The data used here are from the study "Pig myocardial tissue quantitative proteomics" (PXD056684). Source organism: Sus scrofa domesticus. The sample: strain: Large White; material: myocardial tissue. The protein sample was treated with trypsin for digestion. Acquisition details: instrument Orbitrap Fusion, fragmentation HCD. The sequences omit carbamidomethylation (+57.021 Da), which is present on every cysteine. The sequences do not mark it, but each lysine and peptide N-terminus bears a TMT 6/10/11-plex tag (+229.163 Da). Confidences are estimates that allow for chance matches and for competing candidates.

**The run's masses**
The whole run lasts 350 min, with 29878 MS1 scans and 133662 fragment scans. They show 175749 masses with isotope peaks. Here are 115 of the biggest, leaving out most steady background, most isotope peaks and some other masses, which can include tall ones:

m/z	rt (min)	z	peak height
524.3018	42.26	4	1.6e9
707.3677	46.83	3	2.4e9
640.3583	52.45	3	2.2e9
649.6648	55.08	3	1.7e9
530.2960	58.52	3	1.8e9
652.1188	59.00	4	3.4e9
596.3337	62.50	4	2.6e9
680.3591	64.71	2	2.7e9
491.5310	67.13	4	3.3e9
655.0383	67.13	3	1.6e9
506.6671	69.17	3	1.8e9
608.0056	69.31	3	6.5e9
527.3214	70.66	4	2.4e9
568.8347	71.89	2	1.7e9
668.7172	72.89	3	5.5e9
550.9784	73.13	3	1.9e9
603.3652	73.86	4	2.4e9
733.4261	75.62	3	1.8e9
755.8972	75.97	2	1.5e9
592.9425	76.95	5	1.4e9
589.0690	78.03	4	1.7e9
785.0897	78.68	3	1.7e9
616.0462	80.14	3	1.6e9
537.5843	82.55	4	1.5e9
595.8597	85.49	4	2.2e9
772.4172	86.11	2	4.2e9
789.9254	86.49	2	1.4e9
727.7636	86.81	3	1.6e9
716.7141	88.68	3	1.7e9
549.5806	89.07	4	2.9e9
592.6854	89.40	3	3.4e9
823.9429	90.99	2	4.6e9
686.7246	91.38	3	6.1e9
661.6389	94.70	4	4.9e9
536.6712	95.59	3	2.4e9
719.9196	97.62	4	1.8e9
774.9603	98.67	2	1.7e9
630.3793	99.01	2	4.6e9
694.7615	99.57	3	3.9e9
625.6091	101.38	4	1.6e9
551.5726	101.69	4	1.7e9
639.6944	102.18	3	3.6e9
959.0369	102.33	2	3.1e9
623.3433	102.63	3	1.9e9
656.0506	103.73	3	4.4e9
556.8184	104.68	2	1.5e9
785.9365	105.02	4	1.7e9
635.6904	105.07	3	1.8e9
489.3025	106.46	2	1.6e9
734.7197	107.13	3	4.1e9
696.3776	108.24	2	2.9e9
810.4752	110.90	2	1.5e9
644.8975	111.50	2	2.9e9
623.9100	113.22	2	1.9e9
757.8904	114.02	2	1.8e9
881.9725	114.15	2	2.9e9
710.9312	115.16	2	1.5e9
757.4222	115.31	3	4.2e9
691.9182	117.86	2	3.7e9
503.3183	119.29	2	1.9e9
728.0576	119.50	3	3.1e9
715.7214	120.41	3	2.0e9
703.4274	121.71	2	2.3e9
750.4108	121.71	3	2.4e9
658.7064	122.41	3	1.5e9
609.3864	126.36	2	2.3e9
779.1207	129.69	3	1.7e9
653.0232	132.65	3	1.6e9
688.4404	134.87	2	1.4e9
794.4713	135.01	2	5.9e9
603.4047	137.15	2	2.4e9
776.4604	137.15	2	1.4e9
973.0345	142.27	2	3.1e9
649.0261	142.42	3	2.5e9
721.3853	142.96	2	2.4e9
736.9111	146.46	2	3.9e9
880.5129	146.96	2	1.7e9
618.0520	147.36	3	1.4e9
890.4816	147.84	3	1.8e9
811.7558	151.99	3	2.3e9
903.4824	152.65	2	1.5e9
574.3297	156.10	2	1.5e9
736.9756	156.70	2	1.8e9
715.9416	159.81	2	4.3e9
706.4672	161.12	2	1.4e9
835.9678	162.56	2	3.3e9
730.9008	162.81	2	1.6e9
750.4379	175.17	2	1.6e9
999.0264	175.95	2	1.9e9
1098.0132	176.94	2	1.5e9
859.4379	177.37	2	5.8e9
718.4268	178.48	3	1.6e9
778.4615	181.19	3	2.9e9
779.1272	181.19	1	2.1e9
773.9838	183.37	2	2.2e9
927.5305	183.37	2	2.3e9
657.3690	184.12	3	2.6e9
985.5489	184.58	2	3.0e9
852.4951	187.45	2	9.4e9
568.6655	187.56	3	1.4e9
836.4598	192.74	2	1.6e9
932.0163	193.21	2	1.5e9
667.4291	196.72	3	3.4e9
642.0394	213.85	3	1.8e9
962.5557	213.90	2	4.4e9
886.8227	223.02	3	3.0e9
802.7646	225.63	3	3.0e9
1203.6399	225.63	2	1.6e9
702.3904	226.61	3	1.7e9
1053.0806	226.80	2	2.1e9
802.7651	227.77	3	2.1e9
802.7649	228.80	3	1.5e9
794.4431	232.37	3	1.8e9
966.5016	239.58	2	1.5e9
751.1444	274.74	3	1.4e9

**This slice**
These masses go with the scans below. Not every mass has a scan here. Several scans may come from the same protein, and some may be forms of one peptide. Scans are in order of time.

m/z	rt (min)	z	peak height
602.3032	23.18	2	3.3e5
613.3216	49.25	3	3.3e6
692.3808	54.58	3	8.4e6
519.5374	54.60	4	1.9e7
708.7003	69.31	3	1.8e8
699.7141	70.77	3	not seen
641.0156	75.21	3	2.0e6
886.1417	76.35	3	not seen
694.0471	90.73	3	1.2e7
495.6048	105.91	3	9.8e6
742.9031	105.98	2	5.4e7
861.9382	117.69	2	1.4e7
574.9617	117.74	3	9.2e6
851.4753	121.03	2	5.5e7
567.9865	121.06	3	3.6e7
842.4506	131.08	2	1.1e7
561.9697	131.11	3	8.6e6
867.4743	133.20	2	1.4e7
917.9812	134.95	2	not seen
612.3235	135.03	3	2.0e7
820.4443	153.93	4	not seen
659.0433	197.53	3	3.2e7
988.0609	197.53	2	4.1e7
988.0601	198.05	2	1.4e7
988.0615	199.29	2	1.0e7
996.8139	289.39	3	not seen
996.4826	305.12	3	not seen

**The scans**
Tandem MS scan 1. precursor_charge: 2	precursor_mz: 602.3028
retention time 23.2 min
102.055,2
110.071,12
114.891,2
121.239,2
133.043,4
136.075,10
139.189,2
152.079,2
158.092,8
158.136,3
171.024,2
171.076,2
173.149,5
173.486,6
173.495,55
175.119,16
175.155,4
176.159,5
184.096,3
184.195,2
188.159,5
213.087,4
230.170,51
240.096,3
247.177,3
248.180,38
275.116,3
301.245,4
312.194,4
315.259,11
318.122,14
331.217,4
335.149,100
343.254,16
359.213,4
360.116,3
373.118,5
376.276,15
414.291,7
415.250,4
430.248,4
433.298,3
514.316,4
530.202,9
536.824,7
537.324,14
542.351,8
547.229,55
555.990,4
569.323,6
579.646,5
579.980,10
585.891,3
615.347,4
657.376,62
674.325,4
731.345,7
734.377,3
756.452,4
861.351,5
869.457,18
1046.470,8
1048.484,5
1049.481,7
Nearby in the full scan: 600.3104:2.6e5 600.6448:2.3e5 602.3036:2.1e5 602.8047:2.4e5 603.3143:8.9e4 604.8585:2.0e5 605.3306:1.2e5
Fragment assignments:
y1 +R	175.119
y2 +C	335.149
y4 +PD	547.229
y7 +AQD	861.351
b1 +I	343.254
b2 +A	414.291
b3 +Q	542.351
b4 +D	657.376
b6 +PD	869.457
y1-NH3	158.092
y2-NH3	318.122
y4-NH3	530.202
a1	315.259
internal-DP	213.087
internal-PDC	373.118
imm(C(cam))	133.043
whole tag	230.170
Best match: IAQDPDCR, 99%
From: Delta(3,5)-Delta(2,4)-dienoyl-CoA isomerase, mitochondrial (A0A8D1L917)

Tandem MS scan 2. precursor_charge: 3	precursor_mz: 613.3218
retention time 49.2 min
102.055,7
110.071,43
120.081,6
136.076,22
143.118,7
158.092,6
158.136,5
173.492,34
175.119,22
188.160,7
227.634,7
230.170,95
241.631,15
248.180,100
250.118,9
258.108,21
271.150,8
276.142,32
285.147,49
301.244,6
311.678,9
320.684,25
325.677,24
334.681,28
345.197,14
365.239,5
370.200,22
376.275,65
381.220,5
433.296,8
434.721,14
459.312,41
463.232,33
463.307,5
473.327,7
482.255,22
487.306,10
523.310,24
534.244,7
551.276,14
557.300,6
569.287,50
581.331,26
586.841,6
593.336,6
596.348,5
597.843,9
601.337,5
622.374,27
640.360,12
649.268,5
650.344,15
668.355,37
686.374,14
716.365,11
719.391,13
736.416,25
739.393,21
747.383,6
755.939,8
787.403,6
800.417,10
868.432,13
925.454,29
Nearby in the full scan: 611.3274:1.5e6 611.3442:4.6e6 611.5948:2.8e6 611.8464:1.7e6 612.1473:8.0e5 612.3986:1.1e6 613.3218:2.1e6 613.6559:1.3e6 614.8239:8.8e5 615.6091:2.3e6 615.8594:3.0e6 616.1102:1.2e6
Fragment assignments:
y1 +K	376.275
y2 +M[Oxidation]	523.310
y3 +Y	686.374
y4 +N	800.417
y11²⁺	747.383
b1 +D	345.197
b2 +H	482.255
b2²⁺	241.631
b3 +S	569.287
b3²⁺	285.147
b4 +V	668.355
b4²⁺	334.681
b5 +A	739.393
b5²⁺	370.200
b6 +E	868.432
b6²⁺	434.721
b7 +G	925.454
b7²⁺	463.232
y2-CH4SO	459.312
y3-CH4SO	622.374
y4-CH4SO	736.416
b3-H2O	551.276
b3-H2O²⁺	276.142
b4-H2O	650.344
b4-H2O²⁺	325.677
a4	640.360
internal-AEG	258.108
imm(E)	102.055
imm(H)	110.071
imm(Y)	136.076
whole tag	230.170
Best match: DHSVAEGLNYM[Oxidation]K, 99%
From: Delta(3,5)-Delta(2,4)-dienoyl-CoA isomerase, mitochondrial (A0A8D1L917)

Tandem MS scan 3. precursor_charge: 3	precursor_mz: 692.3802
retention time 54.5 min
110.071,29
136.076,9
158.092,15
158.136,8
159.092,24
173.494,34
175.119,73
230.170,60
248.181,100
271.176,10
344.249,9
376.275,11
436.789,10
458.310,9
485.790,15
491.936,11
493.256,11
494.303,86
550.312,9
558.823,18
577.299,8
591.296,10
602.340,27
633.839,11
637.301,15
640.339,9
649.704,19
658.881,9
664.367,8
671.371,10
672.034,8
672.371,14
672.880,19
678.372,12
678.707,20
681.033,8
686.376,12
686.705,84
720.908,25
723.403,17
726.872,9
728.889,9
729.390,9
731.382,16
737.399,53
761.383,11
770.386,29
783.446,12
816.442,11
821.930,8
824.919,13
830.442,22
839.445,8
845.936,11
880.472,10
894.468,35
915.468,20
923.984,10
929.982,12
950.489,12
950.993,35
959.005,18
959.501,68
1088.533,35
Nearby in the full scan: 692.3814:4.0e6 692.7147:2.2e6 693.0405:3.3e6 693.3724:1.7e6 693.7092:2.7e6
Fragment assignments:
y1 +R	175.119
y4 +WQL	602.340
y5 +E	731.382
y7 +VE	959.501
y8 +E	1088.533
b3²⁺ +RKE	436.789
b4²⁺ +D	494.303
b5²⁺ +E	558.823
b7²⁺ +VE	672.880
b8²⁺ +E	737.399
b9²⁺ +W	830.442
b10²⁺ +Q	894.468
y1-NH3	158.092
y2-NH3	271.176
b4-NH3²⁺	485.790
b5-NH3²⁺	550.312
b7-NH3²⁺	664.367
b8-NH3²⁺	728.889
b9-NH3²⁺	821.930
parent-H2O³⁺	686.376
parent-NH3³⁺	686.705
imm(W)	159.092
whole tag	230.170
b8-NH3²⁺ iso1	729.390
Best match: RKEDEVEEWQLR, 99%
From: Ezrin (A0A480UUL9)

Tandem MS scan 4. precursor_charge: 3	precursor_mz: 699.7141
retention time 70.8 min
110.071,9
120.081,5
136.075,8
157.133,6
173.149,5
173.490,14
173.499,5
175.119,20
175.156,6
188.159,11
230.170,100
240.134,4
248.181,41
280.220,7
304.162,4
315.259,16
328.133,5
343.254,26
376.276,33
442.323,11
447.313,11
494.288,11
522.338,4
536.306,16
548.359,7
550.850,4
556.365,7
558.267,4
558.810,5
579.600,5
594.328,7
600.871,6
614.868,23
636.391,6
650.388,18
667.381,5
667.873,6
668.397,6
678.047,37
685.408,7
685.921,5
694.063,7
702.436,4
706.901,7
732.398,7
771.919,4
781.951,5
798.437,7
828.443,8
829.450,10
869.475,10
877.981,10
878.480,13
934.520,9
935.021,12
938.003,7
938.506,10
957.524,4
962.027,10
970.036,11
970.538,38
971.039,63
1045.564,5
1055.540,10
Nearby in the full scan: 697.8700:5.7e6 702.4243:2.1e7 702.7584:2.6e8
Fragment assignments:
y1 +R	175.119
y7	732.398
y10 +EAL	1045.564
y8-NH3	828.443
parent-CH4SO³⁺	678.047
whole tag	230.170
y8-NH3 iso1	829.450
Best match: KMM[Oxidation]ADEALNSGLVSR with an M+1 precursor, 20%; alternatively KM[Oxidation]MADEALNSGLVSR with an M+1 precursor, 20%; alternatively something unlisted, 60%
These differ only in where the modification sits.
From: Delta(3,5)-Delta(2,4)-dienoyl-CoA isomerase, mitochondrial (A0A8D1L917), if the peptide is right

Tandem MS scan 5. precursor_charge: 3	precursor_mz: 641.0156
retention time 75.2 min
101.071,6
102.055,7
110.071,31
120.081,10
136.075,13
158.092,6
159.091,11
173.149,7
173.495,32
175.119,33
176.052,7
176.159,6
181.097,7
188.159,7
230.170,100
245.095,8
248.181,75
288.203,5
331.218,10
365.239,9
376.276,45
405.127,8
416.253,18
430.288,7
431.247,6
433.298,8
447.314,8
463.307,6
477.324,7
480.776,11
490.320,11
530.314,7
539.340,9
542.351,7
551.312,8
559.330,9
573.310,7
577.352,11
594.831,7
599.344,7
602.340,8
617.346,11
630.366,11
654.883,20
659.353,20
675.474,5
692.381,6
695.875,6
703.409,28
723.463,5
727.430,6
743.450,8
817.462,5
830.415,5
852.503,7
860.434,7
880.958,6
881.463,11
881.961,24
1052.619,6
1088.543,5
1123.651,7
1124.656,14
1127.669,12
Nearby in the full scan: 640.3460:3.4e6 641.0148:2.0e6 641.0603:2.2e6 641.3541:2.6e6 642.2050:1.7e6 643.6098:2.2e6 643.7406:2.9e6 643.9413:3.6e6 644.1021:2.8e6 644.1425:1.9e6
Fragment assignments:
y1 +R	175.119
y2 +L	288.203
y4 +WQ	602.340
y6 +EE	860.434
y8 +EV	1088.543
b3²⁺ +KED	416.253
b4²⁺ +E	480.776
b5²⁺ +V	530.314
b6²⁺ +E	594.831
b7²⁺ +E	659.353
y1-NH3	158.092
imm(Q)	101.071
imm(E)	102.055
imm(W)	159.091
whole tag	230.170
Best match: KEDEVEEWQLR with an M+2 precursor, 99%
From: Ezrin (A0A480UUL9)

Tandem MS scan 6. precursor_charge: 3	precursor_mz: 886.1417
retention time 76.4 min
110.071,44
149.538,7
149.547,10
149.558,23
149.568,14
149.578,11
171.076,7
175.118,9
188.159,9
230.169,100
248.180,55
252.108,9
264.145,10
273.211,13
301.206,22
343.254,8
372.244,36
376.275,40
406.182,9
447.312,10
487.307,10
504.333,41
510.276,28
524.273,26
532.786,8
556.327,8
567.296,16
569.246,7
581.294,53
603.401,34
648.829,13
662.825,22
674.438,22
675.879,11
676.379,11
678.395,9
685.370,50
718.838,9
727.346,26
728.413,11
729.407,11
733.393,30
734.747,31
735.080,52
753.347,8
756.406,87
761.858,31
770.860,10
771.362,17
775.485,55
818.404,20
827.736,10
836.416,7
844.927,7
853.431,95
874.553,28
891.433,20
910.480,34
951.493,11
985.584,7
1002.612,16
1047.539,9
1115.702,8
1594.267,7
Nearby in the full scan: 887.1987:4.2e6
Fragment assignments:
y1 +K	376.275
y2 +Q	504.333
y3 +V	603.401
y4 +A	674.438
y5 +T	775.485
y6 +V	874.553
y7 +Q	1002.612
y8 +L	1115.702
b1 +A	301.206
b2 +A	372.244
b4 +PS	556.327
b5 +E	685.370
b6 +A	756.406
b8 +PG	910.480
b9 +H	1047.539
b9²⁺	524.273
b10²⁺ +N	581.294
b11²⁺ +Y	662.825
b12²⁺ +E	727.346
b13²⁺ +S	770.860
b15²⁺ +LQ	891.433
y2-NH3	487.307
y7-NH3	985.584
b12-NH3²⁺	718.838
b13-H2O²⁺	761.858
b14-H2O²⁺	818.404
a1	273.211
a6	728.413
internal-HN	252.108
internal-PGHN	406.182
internal-PGHNY	569.246
imm(H)	110.071
whole tag	230.169
b13²⁺ iso1	771.362
Best match: AAPSEAPGHNYESLQVTAVQK with an M+1 precursor, 99%
From: Delta(3,5)-Delta(2,4)-dienoyl-CoA isomerase, mitochondrial (A0A8D1L917)

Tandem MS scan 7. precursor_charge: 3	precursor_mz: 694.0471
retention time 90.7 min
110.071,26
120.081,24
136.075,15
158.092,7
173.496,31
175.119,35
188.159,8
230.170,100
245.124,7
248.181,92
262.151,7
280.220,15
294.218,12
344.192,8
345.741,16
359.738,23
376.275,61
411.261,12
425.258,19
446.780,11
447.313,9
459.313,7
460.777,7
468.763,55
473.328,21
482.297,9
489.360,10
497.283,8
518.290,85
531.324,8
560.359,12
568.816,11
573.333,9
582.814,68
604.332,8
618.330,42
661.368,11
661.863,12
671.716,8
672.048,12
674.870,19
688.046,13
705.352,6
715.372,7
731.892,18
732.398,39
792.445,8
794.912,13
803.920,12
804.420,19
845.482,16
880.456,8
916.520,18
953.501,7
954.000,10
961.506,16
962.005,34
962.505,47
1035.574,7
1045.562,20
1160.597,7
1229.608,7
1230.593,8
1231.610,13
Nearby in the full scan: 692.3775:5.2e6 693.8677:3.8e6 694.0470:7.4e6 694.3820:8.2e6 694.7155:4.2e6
Fragment assignments:
y1 +R	175.119
y2 +S	262.151
y5 +GLV	531.324
y7 +NS	732.398
y8 +L	845.482
y9 +A	916.520
y10 +E	1045.562
y11 +D	1160.597
b1²⁺ +K	294.218
b2²⁺ +M	359.738
b3²⁺ +M	425.258
b4²⁺ +A	460.777
b5 +D	1035.574
b5²⁺	518.290
b6²⁺ +E	582.814
b7²⁺ +A	618.330
b8²⁺ +L	674.870
b9²⁺ +N	731.892
b11²⁺ +SG	803.920
y1-NH3	158.092
y2-NH3	245.124
y3-NH3	344.192
y7-NH3	715.372
b11-H2O²⁺	794.912
parent-H2O³⁺	688.046
whole tag	230.170
b11²⁺ iso1	804.420
Best match: KMMADEALNSGLVSR, 99%
From: Delta(3,5)-Delta(2,4)-dienoyl-CoA isomerase, mitochondrial (A0A8D1L917)

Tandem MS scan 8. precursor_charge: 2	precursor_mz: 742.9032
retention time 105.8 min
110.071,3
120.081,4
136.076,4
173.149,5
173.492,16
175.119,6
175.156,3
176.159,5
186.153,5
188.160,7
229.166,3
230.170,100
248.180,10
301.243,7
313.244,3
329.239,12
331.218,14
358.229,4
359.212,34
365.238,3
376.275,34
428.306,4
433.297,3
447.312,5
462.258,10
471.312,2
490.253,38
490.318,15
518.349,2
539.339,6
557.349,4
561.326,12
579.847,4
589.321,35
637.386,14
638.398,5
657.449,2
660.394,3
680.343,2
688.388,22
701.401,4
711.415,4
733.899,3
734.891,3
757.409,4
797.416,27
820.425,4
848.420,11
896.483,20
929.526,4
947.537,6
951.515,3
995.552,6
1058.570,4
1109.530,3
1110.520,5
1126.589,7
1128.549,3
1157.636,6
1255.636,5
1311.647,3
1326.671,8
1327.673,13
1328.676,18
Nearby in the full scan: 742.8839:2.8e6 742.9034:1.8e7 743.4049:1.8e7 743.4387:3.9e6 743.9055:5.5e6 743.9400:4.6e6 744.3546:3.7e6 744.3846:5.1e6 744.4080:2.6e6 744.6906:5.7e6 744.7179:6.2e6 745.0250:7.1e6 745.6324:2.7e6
Fragment assignments:
y1 +K	376.275
y2 +N	490.318
y3 +F	637.386
y4 +C	797.416
y5 +V	896.483
y6 +V	995.552
y7 +M	1126.589
b1 +E	359.212
b2 +M	490.253
b3 +V	589.321
b4 +V	688.388
b5 +C	848.420
b7 +FN	1109.530
a1	331.218
a2	462.258
a3	561.326
a4	660.394
a5	820.425
parent-H2O²⁺	733.899
imm(F)	120.081
whole tag	230.170
Best match: EMVVCFNK, 99%
From: Delta(3,5)-Delta(2,4)-dienoyl-CoA isomerase, mitochondrial (A0A8D1L917)

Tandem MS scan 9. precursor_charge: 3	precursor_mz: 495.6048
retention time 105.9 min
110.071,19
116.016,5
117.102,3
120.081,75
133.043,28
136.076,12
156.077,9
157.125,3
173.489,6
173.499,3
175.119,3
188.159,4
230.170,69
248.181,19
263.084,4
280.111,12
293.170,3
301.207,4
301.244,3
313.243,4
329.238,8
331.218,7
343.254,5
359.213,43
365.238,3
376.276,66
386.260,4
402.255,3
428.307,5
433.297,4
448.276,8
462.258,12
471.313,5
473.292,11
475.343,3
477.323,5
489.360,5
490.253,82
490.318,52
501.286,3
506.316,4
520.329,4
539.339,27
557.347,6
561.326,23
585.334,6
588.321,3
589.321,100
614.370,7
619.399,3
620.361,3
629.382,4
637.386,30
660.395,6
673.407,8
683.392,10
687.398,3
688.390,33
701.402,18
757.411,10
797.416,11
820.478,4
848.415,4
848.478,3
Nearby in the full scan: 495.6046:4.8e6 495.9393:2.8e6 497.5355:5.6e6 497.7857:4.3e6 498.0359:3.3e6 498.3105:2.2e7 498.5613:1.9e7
The same neutral mass as scan 8, in a different charge state and at about the same time. The peaks in common include that scan's b2, b3, b4, b5, y1, y2, y3 and y4.
Fragment assignments:
y1 +K	376.276
y2 +N	490.318
y3 +F	637.386
y4 +C	797.416
b1 +E	359.213
b2 +M	490.253
b3 +V	589.321
b4 +V	688.390
b5 +C	848.415
y2-NH3	473.292
y3-NH3	620.361
a1	331.218
a2	462.258
a3	561.326
a4	660.395
imm(F)	120.081
imm(C(cam))	133.043
whole tag	230.170
Best match: EMVVCFNK, 99%
From: Delta(3,5)-Delta(2,4)-dienoyl-CoA isomerase, mitochondrial (A0A8D1L917)

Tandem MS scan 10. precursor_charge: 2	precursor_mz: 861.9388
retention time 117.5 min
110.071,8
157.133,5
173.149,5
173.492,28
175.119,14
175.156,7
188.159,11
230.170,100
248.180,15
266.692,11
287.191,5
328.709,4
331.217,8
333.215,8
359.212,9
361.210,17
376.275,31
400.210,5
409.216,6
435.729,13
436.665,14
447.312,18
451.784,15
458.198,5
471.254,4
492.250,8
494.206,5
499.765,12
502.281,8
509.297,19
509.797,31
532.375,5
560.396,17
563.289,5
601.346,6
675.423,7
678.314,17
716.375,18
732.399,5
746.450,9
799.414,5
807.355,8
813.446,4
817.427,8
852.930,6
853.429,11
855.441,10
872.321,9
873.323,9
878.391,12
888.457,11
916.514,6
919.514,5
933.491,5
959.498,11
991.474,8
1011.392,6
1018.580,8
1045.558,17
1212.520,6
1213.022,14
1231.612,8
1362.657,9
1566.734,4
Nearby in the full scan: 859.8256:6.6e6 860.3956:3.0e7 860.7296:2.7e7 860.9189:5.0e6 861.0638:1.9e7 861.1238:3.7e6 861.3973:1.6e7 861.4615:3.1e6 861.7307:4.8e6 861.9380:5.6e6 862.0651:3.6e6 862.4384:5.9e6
Relative to scan 7, this peptide measures about 357.26 Da lighter. Recurring here: that scan's y1, y7, y9 and y10. Moved by the same mass: that scan's b5 to 678.314 (b4 here).
Fragment assignments:
y1 +R	175.119
y7	732.399
y9 +AL	916.514
y10 +E	1045.558
y12 +AD	1231.612
b1 +M	361.210
b2 +M	492.250
b3 +A	563.289
b4 +D	678.314
b5 +E	807.355
b6 +A	878.391
b7 +L	991.474
b11	1362.657
a1	333.215
parent-H2O²⁺	852.930
parent-NH3²⁺	853.429
whole tag	230.170
Best match: MMADEALNSGLVSR, 99%
From: Delta(3,5)-Delta(2,4)-dienoyl-CoA isomerase, mitochondrial (A0A8D1L917)

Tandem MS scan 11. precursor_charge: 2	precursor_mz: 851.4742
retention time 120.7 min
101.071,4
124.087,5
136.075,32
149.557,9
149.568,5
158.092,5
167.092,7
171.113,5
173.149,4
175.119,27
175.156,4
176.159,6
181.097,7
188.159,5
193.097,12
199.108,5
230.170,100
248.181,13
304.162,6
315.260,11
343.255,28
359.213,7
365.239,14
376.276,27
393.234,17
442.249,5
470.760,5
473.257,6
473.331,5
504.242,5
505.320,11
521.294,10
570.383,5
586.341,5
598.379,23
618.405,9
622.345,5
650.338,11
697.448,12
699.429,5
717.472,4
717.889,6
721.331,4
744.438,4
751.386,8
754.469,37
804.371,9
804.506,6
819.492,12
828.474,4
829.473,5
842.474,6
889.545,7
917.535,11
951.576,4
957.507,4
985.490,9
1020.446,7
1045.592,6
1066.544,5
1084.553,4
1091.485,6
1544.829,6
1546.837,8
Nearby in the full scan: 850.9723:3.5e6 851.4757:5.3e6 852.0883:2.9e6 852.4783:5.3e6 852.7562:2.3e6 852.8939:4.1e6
Fragment assignments:
y1 +K	376.276
y2 +E	505.320
y3 +I	618.405
y4 +V	717.472
y5 +S	804.506
y6 +F	951.576
b1 +Y	393.234
b2 +Q	521.294
b3 +E	650.338
b4 +T	751.386
b6 +FS	985.490
b7 +V	1084.553
b7-H2O	1066.544
a1	365.239
a3	622.345
parent-H2O²⁺	842.474
imm(Q)	101.071
imm(Y)	136.075
whole tag	230.170
Best match: YQETFSVIEK, 99%
From: Delta(3,5)-Delta(2,4)-dienoyl-CoA isomerase, mitochondrial (A0A8D1L917)
Probably mixed in: ENLLEEQGSIALR, 2+, precursor 850.97. Ions: y1 175.119, b2 473.257, b3 586.341, b4 699.429, y7 744.438, b5 828.474, b6 957.507

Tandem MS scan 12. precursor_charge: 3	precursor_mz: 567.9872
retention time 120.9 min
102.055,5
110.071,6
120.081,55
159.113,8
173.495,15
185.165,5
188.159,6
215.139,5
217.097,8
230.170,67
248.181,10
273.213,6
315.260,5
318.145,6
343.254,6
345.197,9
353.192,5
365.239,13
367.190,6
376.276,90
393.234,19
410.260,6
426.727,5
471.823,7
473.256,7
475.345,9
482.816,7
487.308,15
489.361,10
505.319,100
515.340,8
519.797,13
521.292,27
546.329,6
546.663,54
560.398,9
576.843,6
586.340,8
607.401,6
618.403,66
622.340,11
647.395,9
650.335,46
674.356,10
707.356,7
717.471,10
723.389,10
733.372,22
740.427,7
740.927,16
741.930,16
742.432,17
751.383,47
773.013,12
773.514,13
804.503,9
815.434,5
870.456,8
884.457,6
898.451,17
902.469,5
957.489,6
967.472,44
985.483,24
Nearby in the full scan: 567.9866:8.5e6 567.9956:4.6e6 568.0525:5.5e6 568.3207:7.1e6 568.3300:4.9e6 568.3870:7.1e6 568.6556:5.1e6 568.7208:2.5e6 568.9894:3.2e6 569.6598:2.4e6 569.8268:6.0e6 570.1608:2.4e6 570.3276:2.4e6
The same neutral mass as scan 11, at another charge and at about the same time. Recurring here: that scan's b3, b4, b6, y1, y2, y3, y4 and y5.
Fragment assignments:
y1 +K	376.276
y2 +E	505.319
y3 +I	618.403
y4 +V	717.471
y5 +S	804.503
b1 +Y	393.234
b2 +Q	521.292
b3 +E	650.335
b4 +T	751.383
b5 +F	898.451
b6 +S	985.483
y2-H2O	487.308
b4-H2O	733.372
b6-H2O	967.472
a1	365.239
a3	622.340
a4	723.389
a5	870.456
a6	957.489
imm(E)	102.055
imm(F)	120.081
whole tag	230.170
Best match: YQETFSVIEK, 99%
From: Delta(3,5)-Delta(2,4)-dienoyl-CoA isomerase, mitochondrial (A0A8D1L917)

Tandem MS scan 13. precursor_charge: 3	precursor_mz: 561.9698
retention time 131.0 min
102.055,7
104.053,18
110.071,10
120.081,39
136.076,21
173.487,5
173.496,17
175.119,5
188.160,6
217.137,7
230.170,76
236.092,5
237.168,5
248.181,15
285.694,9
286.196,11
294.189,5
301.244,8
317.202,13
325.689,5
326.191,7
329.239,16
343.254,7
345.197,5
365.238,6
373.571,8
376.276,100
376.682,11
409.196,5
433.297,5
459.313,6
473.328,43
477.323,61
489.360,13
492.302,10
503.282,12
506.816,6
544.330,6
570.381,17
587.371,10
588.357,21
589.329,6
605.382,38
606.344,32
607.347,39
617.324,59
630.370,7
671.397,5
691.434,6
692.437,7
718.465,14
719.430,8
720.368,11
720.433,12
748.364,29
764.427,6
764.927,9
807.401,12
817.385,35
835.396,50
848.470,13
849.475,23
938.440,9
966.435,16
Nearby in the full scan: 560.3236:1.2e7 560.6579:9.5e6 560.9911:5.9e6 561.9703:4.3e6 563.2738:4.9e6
Fragment assignments:
y1 +K	376.276
y2 +T	477.323
y3 +Q	605.382
y4 +L	718.465
b1 +S	317.202
b2 +W	503.282
b3 +N	617.324
b4 +M	748.364
b5 +S	835.396
b6 +M	966.435
y2-H2O	459.313
y3-H2O	587.371
y3-NH3	588.357
y3-H2O²⁺	294.189
b5-H2O	817.385
a3	589.329
a4	720.368
a5	807.401
a6	938.440
imm(M)	104.053
whole tag	230.170
Best match: SWNMSMLQTK, 99%
From: Delta(3,5)-Delta(2,4)-dienoyl-CoA isomerase, mitochondrial (A0A8D1L917)

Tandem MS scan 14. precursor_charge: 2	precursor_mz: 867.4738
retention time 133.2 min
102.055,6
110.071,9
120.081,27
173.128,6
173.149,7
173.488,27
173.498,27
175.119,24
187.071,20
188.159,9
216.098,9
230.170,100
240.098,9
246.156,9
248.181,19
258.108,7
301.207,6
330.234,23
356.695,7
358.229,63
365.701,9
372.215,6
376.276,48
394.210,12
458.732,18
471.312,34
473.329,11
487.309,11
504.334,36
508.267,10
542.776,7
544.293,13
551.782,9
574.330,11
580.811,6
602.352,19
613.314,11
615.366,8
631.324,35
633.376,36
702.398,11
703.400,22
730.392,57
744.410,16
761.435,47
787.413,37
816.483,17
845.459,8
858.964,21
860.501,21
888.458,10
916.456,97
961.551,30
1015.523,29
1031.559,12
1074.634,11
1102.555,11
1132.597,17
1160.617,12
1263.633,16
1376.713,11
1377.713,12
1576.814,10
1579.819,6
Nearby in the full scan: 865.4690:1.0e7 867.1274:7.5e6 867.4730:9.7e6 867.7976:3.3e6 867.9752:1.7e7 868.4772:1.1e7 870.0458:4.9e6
Fragment assignments:
y1 +R	175.119
y2 +A	246.156
y5 +LSQ	574.330
y10	1132.597
y11 +M	1263.633
y12 +L	1376.713
b1 +Q	358.229
b2 +L	471.312
b3 +M	602.352
b4 +T	703.400
b5 +L	816.483
b8 +TNE	1160.617
a1	330.234
parent-NH3²⁺	858.964
imm(E)	102.055
whole tag	230.170
y12 iso1	1377.713
Best match: QLMTLTNELSQAR, 99%
From: Ezrin (A0A480UUL9)
Probably mixed in: AENSVGEVSSSTFLTVQEQK, 3+, precursor 866.79. Ions: y1 376.276, y2 504.334, b3 544.293, b4 631.324, y3 633.376, b5 730.392, y4 761.435, b6 787.413, y5 860.501, b7 916.456, y6 961.551, b8 1015.523, y7 1074.634, b9 1102.555

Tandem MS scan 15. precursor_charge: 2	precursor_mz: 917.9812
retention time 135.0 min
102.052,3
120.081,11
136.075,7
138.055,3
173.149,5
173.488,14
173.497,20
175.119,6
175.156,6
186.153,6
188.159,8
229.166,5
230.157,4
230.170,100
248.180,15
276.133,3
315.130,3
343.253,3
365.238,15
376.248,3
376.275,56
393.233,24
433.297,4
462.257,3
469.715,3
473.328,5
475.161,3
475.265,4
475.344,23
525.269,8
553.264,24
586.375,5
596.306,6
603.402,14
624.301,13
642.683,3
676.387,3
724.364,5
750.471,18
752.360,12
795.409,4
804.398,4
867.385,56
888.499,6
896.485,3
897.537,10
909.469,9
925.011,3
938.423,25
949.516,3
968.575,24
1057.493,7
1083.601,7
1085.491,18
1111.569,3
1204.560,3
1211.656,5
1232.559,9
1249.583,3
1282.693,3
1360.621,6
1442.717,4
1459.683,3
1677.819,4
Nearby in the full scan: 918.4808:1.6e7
Fragment assignments:
y1 +K	376.275
y2 +V	475.344
y3 +Q	603.402
y4 +F	750.471
y5 +F	897.537
y6 +A	968.575
y7 +D	1083.601
y8 +Q	1211.656
y9 +A	1282.693
y10 +C	1442.717
b1 +Y	393.233
b2 +C	553.264
b3 +A	624.301
b4 +Q	752.360
b5 +D	867.385
b6 +A	938.423
b7 +F	1085.491
b8 +F	1232.559
b9 +Q	1360.621
b10 +V	1459.683
y3-NH3	586.375
a1	365.238
a2	525.269
a3	596.306
a4	724.364
a7	1057.493
a8	1204.560
parent-NH3²⁺	909.469
internal-FQ	276.133
internal-AQD	315.130
internal-CAQD	475.161
imm(F)	120.081
imm(Y)	136.075
whole tag	230.170
Best match: YCAQDAFFQVK, 99%
From: Delta(3,5)-Delta(2,4)-dienoyl-CoA isomerase, mitochondrial (A0A8D1L917)

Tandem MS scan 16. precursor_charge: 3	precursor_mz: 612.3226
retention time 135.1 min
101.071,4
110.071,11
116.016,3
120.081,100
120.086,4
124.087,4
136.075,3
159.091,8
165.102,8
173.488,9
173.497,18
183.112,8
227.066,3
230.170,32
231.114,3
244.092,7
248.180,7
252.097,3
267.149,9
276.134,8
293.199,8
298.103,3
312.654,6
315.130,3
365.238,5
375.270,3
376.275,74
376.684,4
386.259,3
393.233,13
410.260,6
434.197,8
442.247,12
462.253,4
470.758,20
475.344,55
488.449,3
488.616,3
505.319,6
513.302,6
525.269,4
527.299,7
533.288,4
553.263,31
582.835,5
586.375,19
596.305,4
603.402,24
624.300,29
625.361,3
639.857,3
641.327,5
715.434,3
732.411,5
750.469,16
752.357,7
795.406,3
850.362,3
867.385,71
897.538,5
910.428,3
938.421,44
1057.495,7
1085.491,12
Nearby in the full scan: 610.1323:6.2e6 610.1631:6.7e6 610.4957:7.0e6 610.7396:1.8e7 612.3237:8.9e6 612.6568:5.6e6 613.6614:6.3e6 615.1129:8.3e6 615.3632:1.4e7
The same neutral mass as scan 15, at another charge and at about the same time. The peaks in common include that scan's b5, b6, b7, y1, y2, y3, y4 and y5.
Fragment assignments:
y1 +K	376.275
y2 +V	475.344
y3 +Q	603.402
y4 +F	750.469
y5 +F	897.538
b1 +Y	393.233
b2 +C	553.263
b3 +A	624.300
b4 +Q	752.357
b5 +D	867.385
b6 +A	938.421
b7 +F	1085.491
y3-NH3	586.375
b5-NH3	850.362
a1	365.238
a2	525.269
a3	596.305
a6	910.428
a7	1057.495
internal-QD	244.092
internal-FQ	276.134
internal-AQD	315.130
imm(Q)	101.071
imm(F)	120.081
imm(Y)	136.075
whole tag	230.170
Best match: YCAQDAFFQVK, 99%
From: Delta(3,5)-Delta(2,4)-dienoyl-CoA isomerase, mitochondrial (A0A8D1L917)

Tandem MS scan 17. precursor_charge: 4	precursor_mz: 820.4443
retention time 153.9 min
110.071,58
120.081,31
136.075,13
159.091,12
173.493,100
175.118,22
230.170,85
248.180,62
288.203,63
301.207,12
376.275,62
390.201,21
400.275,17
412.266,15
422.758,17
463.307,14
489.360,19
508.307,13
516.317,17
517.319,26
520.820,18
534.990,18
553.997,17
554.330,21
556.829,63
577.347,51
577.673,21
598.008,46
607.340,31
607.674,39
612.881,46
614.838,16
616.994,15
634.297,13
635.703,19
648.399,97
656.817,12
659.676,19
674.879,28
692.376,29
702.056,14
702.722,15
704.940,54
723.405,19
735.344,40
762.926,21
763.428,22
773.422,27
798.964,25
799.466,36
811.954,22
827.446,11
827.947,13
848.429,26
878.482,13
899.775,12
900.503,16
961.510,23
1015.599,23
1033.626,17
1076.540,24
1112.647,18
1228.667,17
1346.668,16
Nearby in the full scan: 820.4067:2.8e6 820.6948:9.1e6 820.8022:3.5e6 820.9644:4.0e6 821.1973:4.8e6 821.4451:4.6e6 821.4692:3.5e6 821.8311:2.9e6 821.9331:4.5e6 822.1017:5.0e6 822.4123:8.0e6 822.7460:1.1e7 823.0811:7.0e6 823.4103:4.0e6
Fragment assignments:
y1 +R	175.118
y2 +I	288.203
y5 +ACD	634.297
y6 +T	735.344
y7 +I	848.429
y8 +L	961.510
y9 +D	1076.540
y13	1346.668
b1 +C	390.201
b3²⁺ +PK	422.758
b5²⁺ +PV	520.820
b7²⁺ +IA	612.881
b8²⁺ +A	648.399
b9²⁺ +I	704.940
b11³⁺ +HG	534.990
b12³⁺ +G	553.997
b13³⁺ +C	607.340
b17³⁺	702.056
b19³⁺ +VD	773.422
imm(H)	110.071
whole tag	230.170
b12³⁺ iso1	554.330
b13³⁺ iso1	607.674
Best match: CPKPVIAAIHGGCIGGGVDLITACDIR, 99%
From: Delta(3,5)-Delta(2,4)-dienoyl-CoA isomerase, mitochondrial (A0A8D1L917)

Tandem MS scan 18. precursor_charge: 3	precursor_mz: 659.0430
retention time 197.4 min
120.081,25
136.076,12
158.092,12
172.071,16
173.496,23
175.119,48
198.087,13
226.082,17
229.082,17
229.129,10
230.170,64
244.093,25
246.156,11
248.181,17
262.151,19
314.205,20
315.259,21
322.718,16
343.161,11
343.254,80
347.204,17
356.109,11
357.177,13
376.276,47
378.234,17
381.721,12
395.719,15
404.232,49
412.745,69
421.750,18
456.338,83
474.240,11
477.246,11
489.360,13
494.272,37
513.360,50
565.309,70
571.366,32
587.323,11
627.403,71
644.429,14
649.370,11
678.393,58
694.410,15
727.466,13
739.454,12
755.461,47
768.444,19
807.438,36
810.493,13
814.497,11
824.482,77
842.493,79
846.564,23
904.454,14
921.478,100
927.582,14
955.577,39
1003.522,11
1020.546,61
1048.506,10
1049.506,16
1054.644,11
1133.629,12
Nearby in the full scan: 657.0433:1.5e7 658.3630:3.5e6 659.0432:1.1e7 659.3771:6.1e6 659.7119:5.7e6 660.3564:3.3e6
Fragment assignments:
y1 +R	175.119
y2 +A	246.156
y3 +T	347.204
y4 +F	494.272
y5 +A	565.309
y6 +L	678.393
y7 +E	807.438
y8 +N	921.478
y9 +V	1020.546
y10 +L	1133.629
b1 +I	343.254
b2 +I	456.338
b3 +G	513.360
b4 +N	627.403
b5 +Q	755.461
b6 +S	842.493
b7 +L	955.577
b8 +V	1054.644
y1-NH3	158.092
y2-NH3	229.129
y4-NH3	477.246
y8-NH3	904.454
y9-NH3	1003.522
b6-H2O	824.482
a1	315.259
a5	727.466
a6	814.497
a7	927.582
internal-GN	172.071
internal-NE-H2O	226.082
internal-NE	244.093
internal-VNE	343.161
internal-NEL	357.177
imm(F)	120.081
whole tag	230.170
Best match: IIGNQSLVNELAFTAR, 99%
From: Delta(3,5)-Delta(2,4)-dienoyl-CoA isomerase, mitochondrial (A0A8D1L917)

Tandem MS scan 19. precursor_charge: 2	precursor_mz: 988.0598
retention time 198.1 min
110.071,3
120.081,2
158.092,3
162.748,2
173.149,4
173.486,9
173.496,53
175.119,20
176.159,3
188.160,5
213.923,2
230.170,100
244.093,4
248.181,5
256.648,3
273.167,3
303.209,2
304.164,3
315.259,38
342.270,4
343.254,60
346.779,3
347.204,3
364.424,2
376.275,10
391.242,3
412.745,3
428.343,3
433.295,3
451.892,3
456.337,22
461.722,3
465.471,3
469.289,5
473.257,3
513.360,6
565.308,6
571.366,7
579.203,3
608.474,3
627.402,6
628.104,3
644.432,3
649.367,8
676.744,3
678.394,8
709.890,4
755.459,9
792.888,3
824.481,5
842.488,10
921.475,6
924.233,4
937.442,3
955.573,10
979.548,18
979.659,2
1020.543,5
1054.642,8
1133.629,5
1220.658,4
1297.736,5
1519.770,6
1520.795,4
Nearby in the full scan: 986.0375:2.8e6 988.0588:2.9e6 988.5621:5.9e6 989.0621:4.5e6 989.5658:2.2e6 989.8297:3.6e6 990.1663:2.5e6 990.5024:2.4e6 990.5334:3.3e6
Same neutral mass as scan 18, in a different charge state. The peaks in common include scan 18's b8, y1, y3, y5, y6, y8, y9 and y10.
Fragment assignments:
y1 +R	175.119
y3 +TA	347.204
y5 +AF	565.308
y6 +L	678.394
y8 +NE	921.475
y9 +V	1020.543
y10 +L	1133.629
y11 +S	1220.658
y14 +GNQ	1519.770
b1 +I	343.254
b2 +I	456.337
b3 +G	513.360
b4 +N	627.402
b5 +Q	755.459
b6 +S	842.488
b7 +L	955.573
b8 +V	1054.642
b10 +NE	1297.736
y1-NH3	158.092
b6-H2O	824.481
a1	315.259
a2	428.343
parent-NH3²⁺	979.548
internal-NE	244.093
imm(F)	120.081
whole tag	230.170
Best match: IIGNQSLVNELAFTAR, 99%
From: Delta(3,5)-Delta(2,4)-dienoyl-CoA isomerase, mitochondrial (A0A8D1L917)

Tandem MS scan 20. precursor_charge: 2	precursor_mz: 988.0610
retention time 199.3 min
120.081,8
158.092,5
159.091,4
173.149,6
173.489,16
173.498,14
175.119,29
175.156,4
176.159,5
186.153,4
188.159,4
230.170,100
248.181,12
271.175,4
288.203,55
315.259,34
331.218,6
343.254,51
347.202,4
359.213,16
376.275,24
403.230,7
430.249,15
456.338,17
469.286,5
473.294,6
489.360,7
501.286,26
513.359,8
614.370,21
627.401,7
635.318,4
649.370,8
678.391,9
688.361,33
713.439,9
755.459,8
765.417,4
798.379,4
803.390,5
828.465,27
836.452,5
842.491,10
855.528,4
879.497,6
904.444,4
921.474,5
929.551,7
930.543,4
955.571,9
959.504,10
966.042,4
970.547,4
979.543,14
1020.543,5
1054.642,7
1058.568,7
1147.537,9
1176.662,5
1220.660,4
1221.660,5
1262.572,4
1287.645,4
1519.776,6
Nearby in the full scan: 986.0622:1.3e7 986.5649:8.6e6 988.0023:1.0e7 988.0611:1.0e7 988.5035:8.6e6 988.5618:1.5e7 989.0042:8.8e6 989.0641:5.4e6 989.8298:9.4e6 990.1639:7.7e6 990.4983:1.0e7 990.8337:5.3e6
The same neutral mass as scan 18, in a different charge state, but 2 min later. The peaks in common include that scan's b6, b7, b8, y1, y3, y6, y8 and y9.
Fragment assignments:
y1 +R	175.119
y3 +TA	347.202
y6 +LAF	678.391
y8 +NE	921.474
y9 +V	1020.543
y11 +SL	1220.660
y14 +GNQ	1519.776
b1 +I	343.254
b2 +I	456.338
b3 +G	513.359
b4 +N	627.401
b5 +Q	755.459
b6 +S	842.491
b7 +L	955.571
b8 +V	1054.642
y1-NH3	158.092
y8-NH3	904.444
a1	315.259
parent-NH3²⁺	979.543
imm(F)	120.081
whole tag	230.170
y11 iso1	1221.660
Best match: IIGNQSLVNELAFTAR, 99%
From: Delta(3,5)-Delta(2,4)-dienoyl-CoA isomerase, mitochondrial (A0A8D1L917)
Probably mixed in: EAALVDMVNDGVEDLR, 2+, precursor 988.00. Ions: y2 288.203, y3 403.230, b2 430.249, b3 501.286, b4 614.370, y6 688.361, b5 713.439, y7 803.390, b6 828.465, b7 959.504, b8 1058.568, y10 1147.537, y11 1262.572, b10 1287.645

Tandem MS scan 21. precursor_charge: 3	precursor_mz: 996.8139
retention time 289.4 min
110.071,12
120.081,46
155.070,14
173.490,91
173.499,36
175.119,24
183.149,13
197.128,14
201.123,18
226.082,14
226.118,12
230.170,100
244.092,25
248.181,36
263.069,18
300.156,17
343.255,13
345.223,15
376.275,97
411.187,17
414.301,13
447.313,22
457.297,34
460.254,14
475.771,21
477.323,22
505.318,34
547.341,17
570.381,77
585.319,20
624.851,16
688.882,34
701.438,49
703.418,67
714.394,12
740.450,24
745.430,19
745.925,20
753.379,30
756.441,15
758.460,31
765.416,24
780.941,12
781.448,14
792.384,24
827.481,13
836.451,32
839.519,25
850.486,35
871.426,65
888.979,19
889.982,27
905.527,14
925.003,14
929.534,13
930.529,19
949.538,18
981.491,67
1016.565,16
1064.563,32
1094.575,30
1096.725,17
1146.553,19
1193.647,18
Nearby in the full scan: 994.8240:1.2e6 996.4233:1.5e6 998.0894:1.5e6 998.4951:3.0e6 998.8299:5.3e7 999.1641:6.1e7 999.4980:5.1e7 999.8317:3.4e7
Fragment assignments:
y1 +R	175.119
y3 +VA	345.223
y4 +D	460.254
y8	871.426
y10 +FQ	1146.553
b5	753.379
b7 +ID	981.491
b8 +L	1094.575
b9 +V	1193.647
imm(F)	120.081
whole tag	230.170
Best match: MFTSGIDLVDM[Oxidation]ASDIFQPQGEDVAR with an M+1 precursor, 90%
From: Delta(3,5)-Delta(2,4)-dienoyl-CoA isomerase, mitochondrial (A0A8D1L917)

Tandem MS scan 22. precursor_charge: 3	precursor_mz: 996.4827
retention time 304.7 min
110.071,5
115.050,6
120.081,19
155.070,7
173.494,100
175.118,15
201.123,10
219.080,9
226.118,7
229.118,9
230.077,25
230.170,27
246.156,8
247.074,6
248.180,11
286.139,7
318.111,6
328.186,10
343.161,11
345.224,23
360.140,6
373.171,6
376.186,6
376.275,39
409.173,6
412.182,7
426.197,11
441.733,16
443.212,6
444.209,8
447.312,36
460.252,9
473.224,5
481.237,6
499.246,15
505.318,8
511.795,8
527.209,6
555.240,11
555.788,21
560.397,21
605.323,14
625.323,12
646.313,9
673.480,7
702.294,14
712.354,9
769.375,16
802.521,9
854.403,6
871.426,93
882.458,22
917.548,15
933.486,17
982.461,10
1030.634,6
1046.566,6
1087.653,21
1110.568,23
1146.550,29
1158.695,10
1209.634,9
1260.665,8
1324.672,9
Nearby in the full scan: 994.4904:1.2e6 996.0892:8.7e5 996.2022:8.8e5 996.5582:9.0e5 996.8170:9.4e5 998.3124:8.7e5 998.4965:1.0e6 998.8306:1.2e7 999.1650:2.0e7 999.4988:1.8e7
Fragment assignments:
y1 +R	175.118
y2 +A	246.156
y3 +V	345.224
y4 +D	460.252
y6 +GE	646.313
y8 +PQ	871.426
y10 +FQ	1146.550
b3 +M[Oxidation]FT	625.323
b4 +S	712.354
b5 +G	769.375
b6 +I	882.458
b8 +DL	1110.568
b9 +V	1209.634
b10 +D	1324.672
y8-NH3	854.403
y9-NH3	982.461
b7-CH4SO	933.486
b8-CH4SO	1046.566
b10-CH4SO	1260.665
internal-GID	286.139
internal-DMA	318.111
internal-DLV	328.186
internal-SGID	373.171
internal-DIF	376.186
internal-PQGE	412.182
internal-DLVD	443.212
internal-PQGED	527.209
imm(F)	120.081
whole tag	230.170
Best match: M[Oxidation]FTSGIDLVDMASDIFQPQGEDVAR, 99%
From: Delta(3,5)-Delta(2,4)-dienoyl-CoA isomerase, mitochondrial (A0A8D1L917)

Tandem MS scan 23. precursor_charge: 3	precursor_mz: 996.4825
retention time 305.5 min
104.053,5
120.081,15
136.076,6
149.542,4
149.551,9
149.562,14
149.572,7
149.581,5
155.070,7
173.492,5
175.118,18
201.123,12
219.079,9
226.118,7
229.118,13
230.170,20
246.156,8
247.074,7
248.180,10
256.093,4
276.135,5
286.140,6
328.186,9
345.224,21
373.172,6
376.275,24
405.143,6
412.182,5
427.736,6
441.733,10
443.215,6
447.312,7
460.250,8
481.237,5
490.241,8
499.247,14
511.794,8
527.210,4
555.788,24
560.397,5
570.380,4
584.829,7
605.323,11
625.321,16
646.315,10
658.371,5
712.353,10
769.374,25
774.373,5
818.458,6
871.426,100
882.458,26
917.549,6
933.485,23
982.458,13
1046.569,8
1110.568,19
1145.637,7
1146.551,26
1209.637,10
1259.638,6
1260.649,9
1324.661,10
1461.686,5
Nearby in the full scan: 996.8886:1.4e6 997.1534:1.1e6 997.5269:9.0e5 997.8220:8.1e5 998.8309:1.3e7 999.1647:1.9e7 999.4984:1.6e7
Same precursor as scan 22. Recurring here: that scan's b10, y1, y2, y3, y4, y6, y8 and y10.
Fragment assignments:
y1 +R	175.118
y2 +A	246.156
y3 +V	345.224
y4 +D	460.250
y6 +GE	646.315
y7 +Q	774.373
y8 +P	871.426
y10 +FQ	1146.551
y11 +I	1259.638
y13 +SD	1461.686
b3 +M[Oxidation]FT	625.321
b4 +S	712.353
b5 +G	769.374
b6 +I	882.458
b8 +DL	1110.568
b9 +V	1209.637
b10 +D	1324.661
y9-NH3	982.458
b6-CH4SO	818.458
b7-CH4SO	933.485
b8-CH4SO	1046.569
b9-CH4SO	1145.637
internal-ID-CO	201.123
internal-DM-CO	219.079
internal-QP	226.118
internal-ID	229.118
internal-DM	247.074
internal-FQ	276.135
internal-GID	286.140
internal-DLV	328.186
internal-SGID	373.172
internal-DMAS	405.143
internal-PQGE	412.182
internal-DLVD	443.215
internal-PQGED	527.210
imm(M)	104.053
imm(F)	120.081
whole tag	230.170
y11 iso1	1260.649
Best match: M[Oxidation]FTSGIDLVDMASDIFQPQGEDVAR, 99%
From: Delta(3,5)-Delta(2,4)-dienoyl-CoA isomerase, mitochondrial (A0A8D1L917)

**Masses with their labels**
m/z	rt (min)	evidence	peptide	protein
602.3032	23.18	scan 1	IAQDPDCR	Delta(3,5)-Delta(2,4)-dienoyl-CoA isomerase, mitochondrial (A0A8D1L917)
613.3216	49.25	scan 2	DHSVAEGLNYM[Oxidation]K	Delta(3,5)-Delta(2,4)-dienoyl-CoA isomerase, mitochondrial (A0A8D1L917)
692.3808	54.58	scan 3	RKEDEVEEWQLR	Ezrin (A0A480UUL9)
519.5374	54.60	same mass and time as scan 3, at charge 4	RKEDEVEEWQLR	Ezrin (A0A480UUL9)
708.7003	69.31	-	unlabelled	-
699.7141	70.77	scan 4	KMM[Oxidation]ADEALNSGLVSR with an M+1 precursor (only a guess)	Delta(3,5)-Delta(2,4)-dienoyl-CoA isomerase, mitochondrial (A0A8D1L917), if the peptide is right
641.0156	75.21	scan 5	KEDEVEEWQLR with an M+2 precursor	Ezrin (A0A480UUL9)
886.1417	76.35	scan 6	AAPSEAPGHNYESLQVTAVQK with an M+1 precursor	Delta(3,5)-Delta(2,4)-dienoyl-CoA isomerase, mitochondrial (A0A8D1L917)
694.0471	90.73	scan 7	KMMADEALNSGLVSR	Delta(3,5)-Delta(2,4)-dienoyl-CoA isomerase, mitochondrial (A0A8D1L917)
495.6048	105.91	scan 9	EMVVCFNK	Delta(3,5)-Delta(2,4)-dienoyl-CoA isomerase, mitochondrial (A0A8D1L917)
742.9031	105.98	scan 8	EMVVCFNK	Delta(3,5)-Delta(2,4)-dienoyl-CoA isomerase, mitochondrial (A0A8D1L917)
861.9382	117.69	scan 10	MMADEALNSGLVSR	Delta(3,5)-Delta(2,4)-dienoyl-CoA isomerase, mitochondrial (A0A8D1L917)
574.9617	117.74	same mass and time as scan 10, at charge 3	MMADEALNSGLVSR	Delta(3,5)-Delta(2,4)-dienoyl-CoA isomerase, mitochondrial (A0A8D1L917)
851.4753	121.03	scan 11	YQETFSVIEK	Delta(3,5)-Delta(2,4)-dienoyl-CoA isomerase, mitochondrial (A0A8D1L917)
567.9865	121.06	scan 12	YQETFSVIEK	Delta(3,5)-Delta(2,4)-dienoyl-CoA isomerase, mitochondrial (A0A8D1L917)
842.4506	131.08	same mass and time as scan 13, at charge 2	SWNMSMLQTK	Delta(3,5)-Delta(2,4)-dienoyl-CoA isomerase, mitochondrial (A0A8D1L917)
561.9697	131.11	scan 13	SWNMSMLQTK	Delta(3,5)-Delta(2,4)-dienoyl-CoA isomerase, mitochondrial (A0A8D1L917)
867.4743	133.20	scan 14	QLMTLTNELSQAR	Ezrin (A0A480UUL9)
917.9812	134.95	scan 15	YCAQDAFFQVK	Delta(3,5)-Delta(2,4)-dienoyl-CoA isomerase, mitochondrial (A0A8D1L917)
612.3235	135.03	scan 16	YCAQDAFFQVK	Delta(3,5)-Delta(2,4)-dienoyl-CoA isomerase, mitochondrial (A0A8D1L917)
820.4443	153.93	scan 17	CPKPVIAAIHGGCIGGGVDLITACDIR	Delta(3,5)-Delta(2,4)-dienoyl-CoA isomerase, mitochondrial (A0A8D1L917)
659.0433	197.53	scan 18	IIGNQSLVNELAFTAR	Delta(3,5)-Delta(2,4)-dienoyl-CoA isomerase, mitochondrial (A0A8D1L917)
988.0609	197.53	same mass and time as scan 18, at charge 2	IIGNQSLVNELAFTAR	Delta(3,5)-Delta(2,4)-dienoyl-CoA isomerase, mitochondrial (A0A8D1L917)
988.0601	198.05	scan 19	IIGNQSLVNELAFTAR	Delta(3,5)-Delta(2,4)-dienoyl-CoA isomerase, mitochondrial (A0A8D1L917)
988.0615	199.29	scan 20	IIGNQSLVNELAFTAR	Delta(3,5)-Delta(2,4)-dienoyl-CoA isomerase, mitochondrial (A0A8D1L917)
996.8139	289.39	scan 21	MFTSGIDLVDM[Oxidation]ASDIFQPQGEDVAR with an M+1 precursor	Delta(3,5)-Delta(2,4)-dienoyl-CoA isomerase, mitochondrial (A0A8D1L917)
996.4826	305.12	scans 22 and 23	M[Oxidation]FTSGIDLVDMASDIFQPQGEDVAR	Delta(3,5)-Delta(2,4)-dienoyl-CoA isomerase, mitochondrial (A0A8D1L917)

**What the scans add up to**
- Scans 1, 2, 6, 7, 8, 9, 10, 11, 12, 13, 15, 16, 17, 18, 19, 20, 21, 22 and 23: 12 peptides of Delta(3,5)-Delta(2,4)-dienoyl-CoA isomerase, mitochondrial (A0A8D1L917). These scans cover residues 25-45, 68-83, 93-117, 129-176, 195-225 and 264-285 of its 308 residues. Scan 4 may belong here too.
- Scans 3, 5 and 14: 3 peptides of Ezrin (A0A480UUL9). These scans cover residues 437-448 and 529-541 of its 600 residues.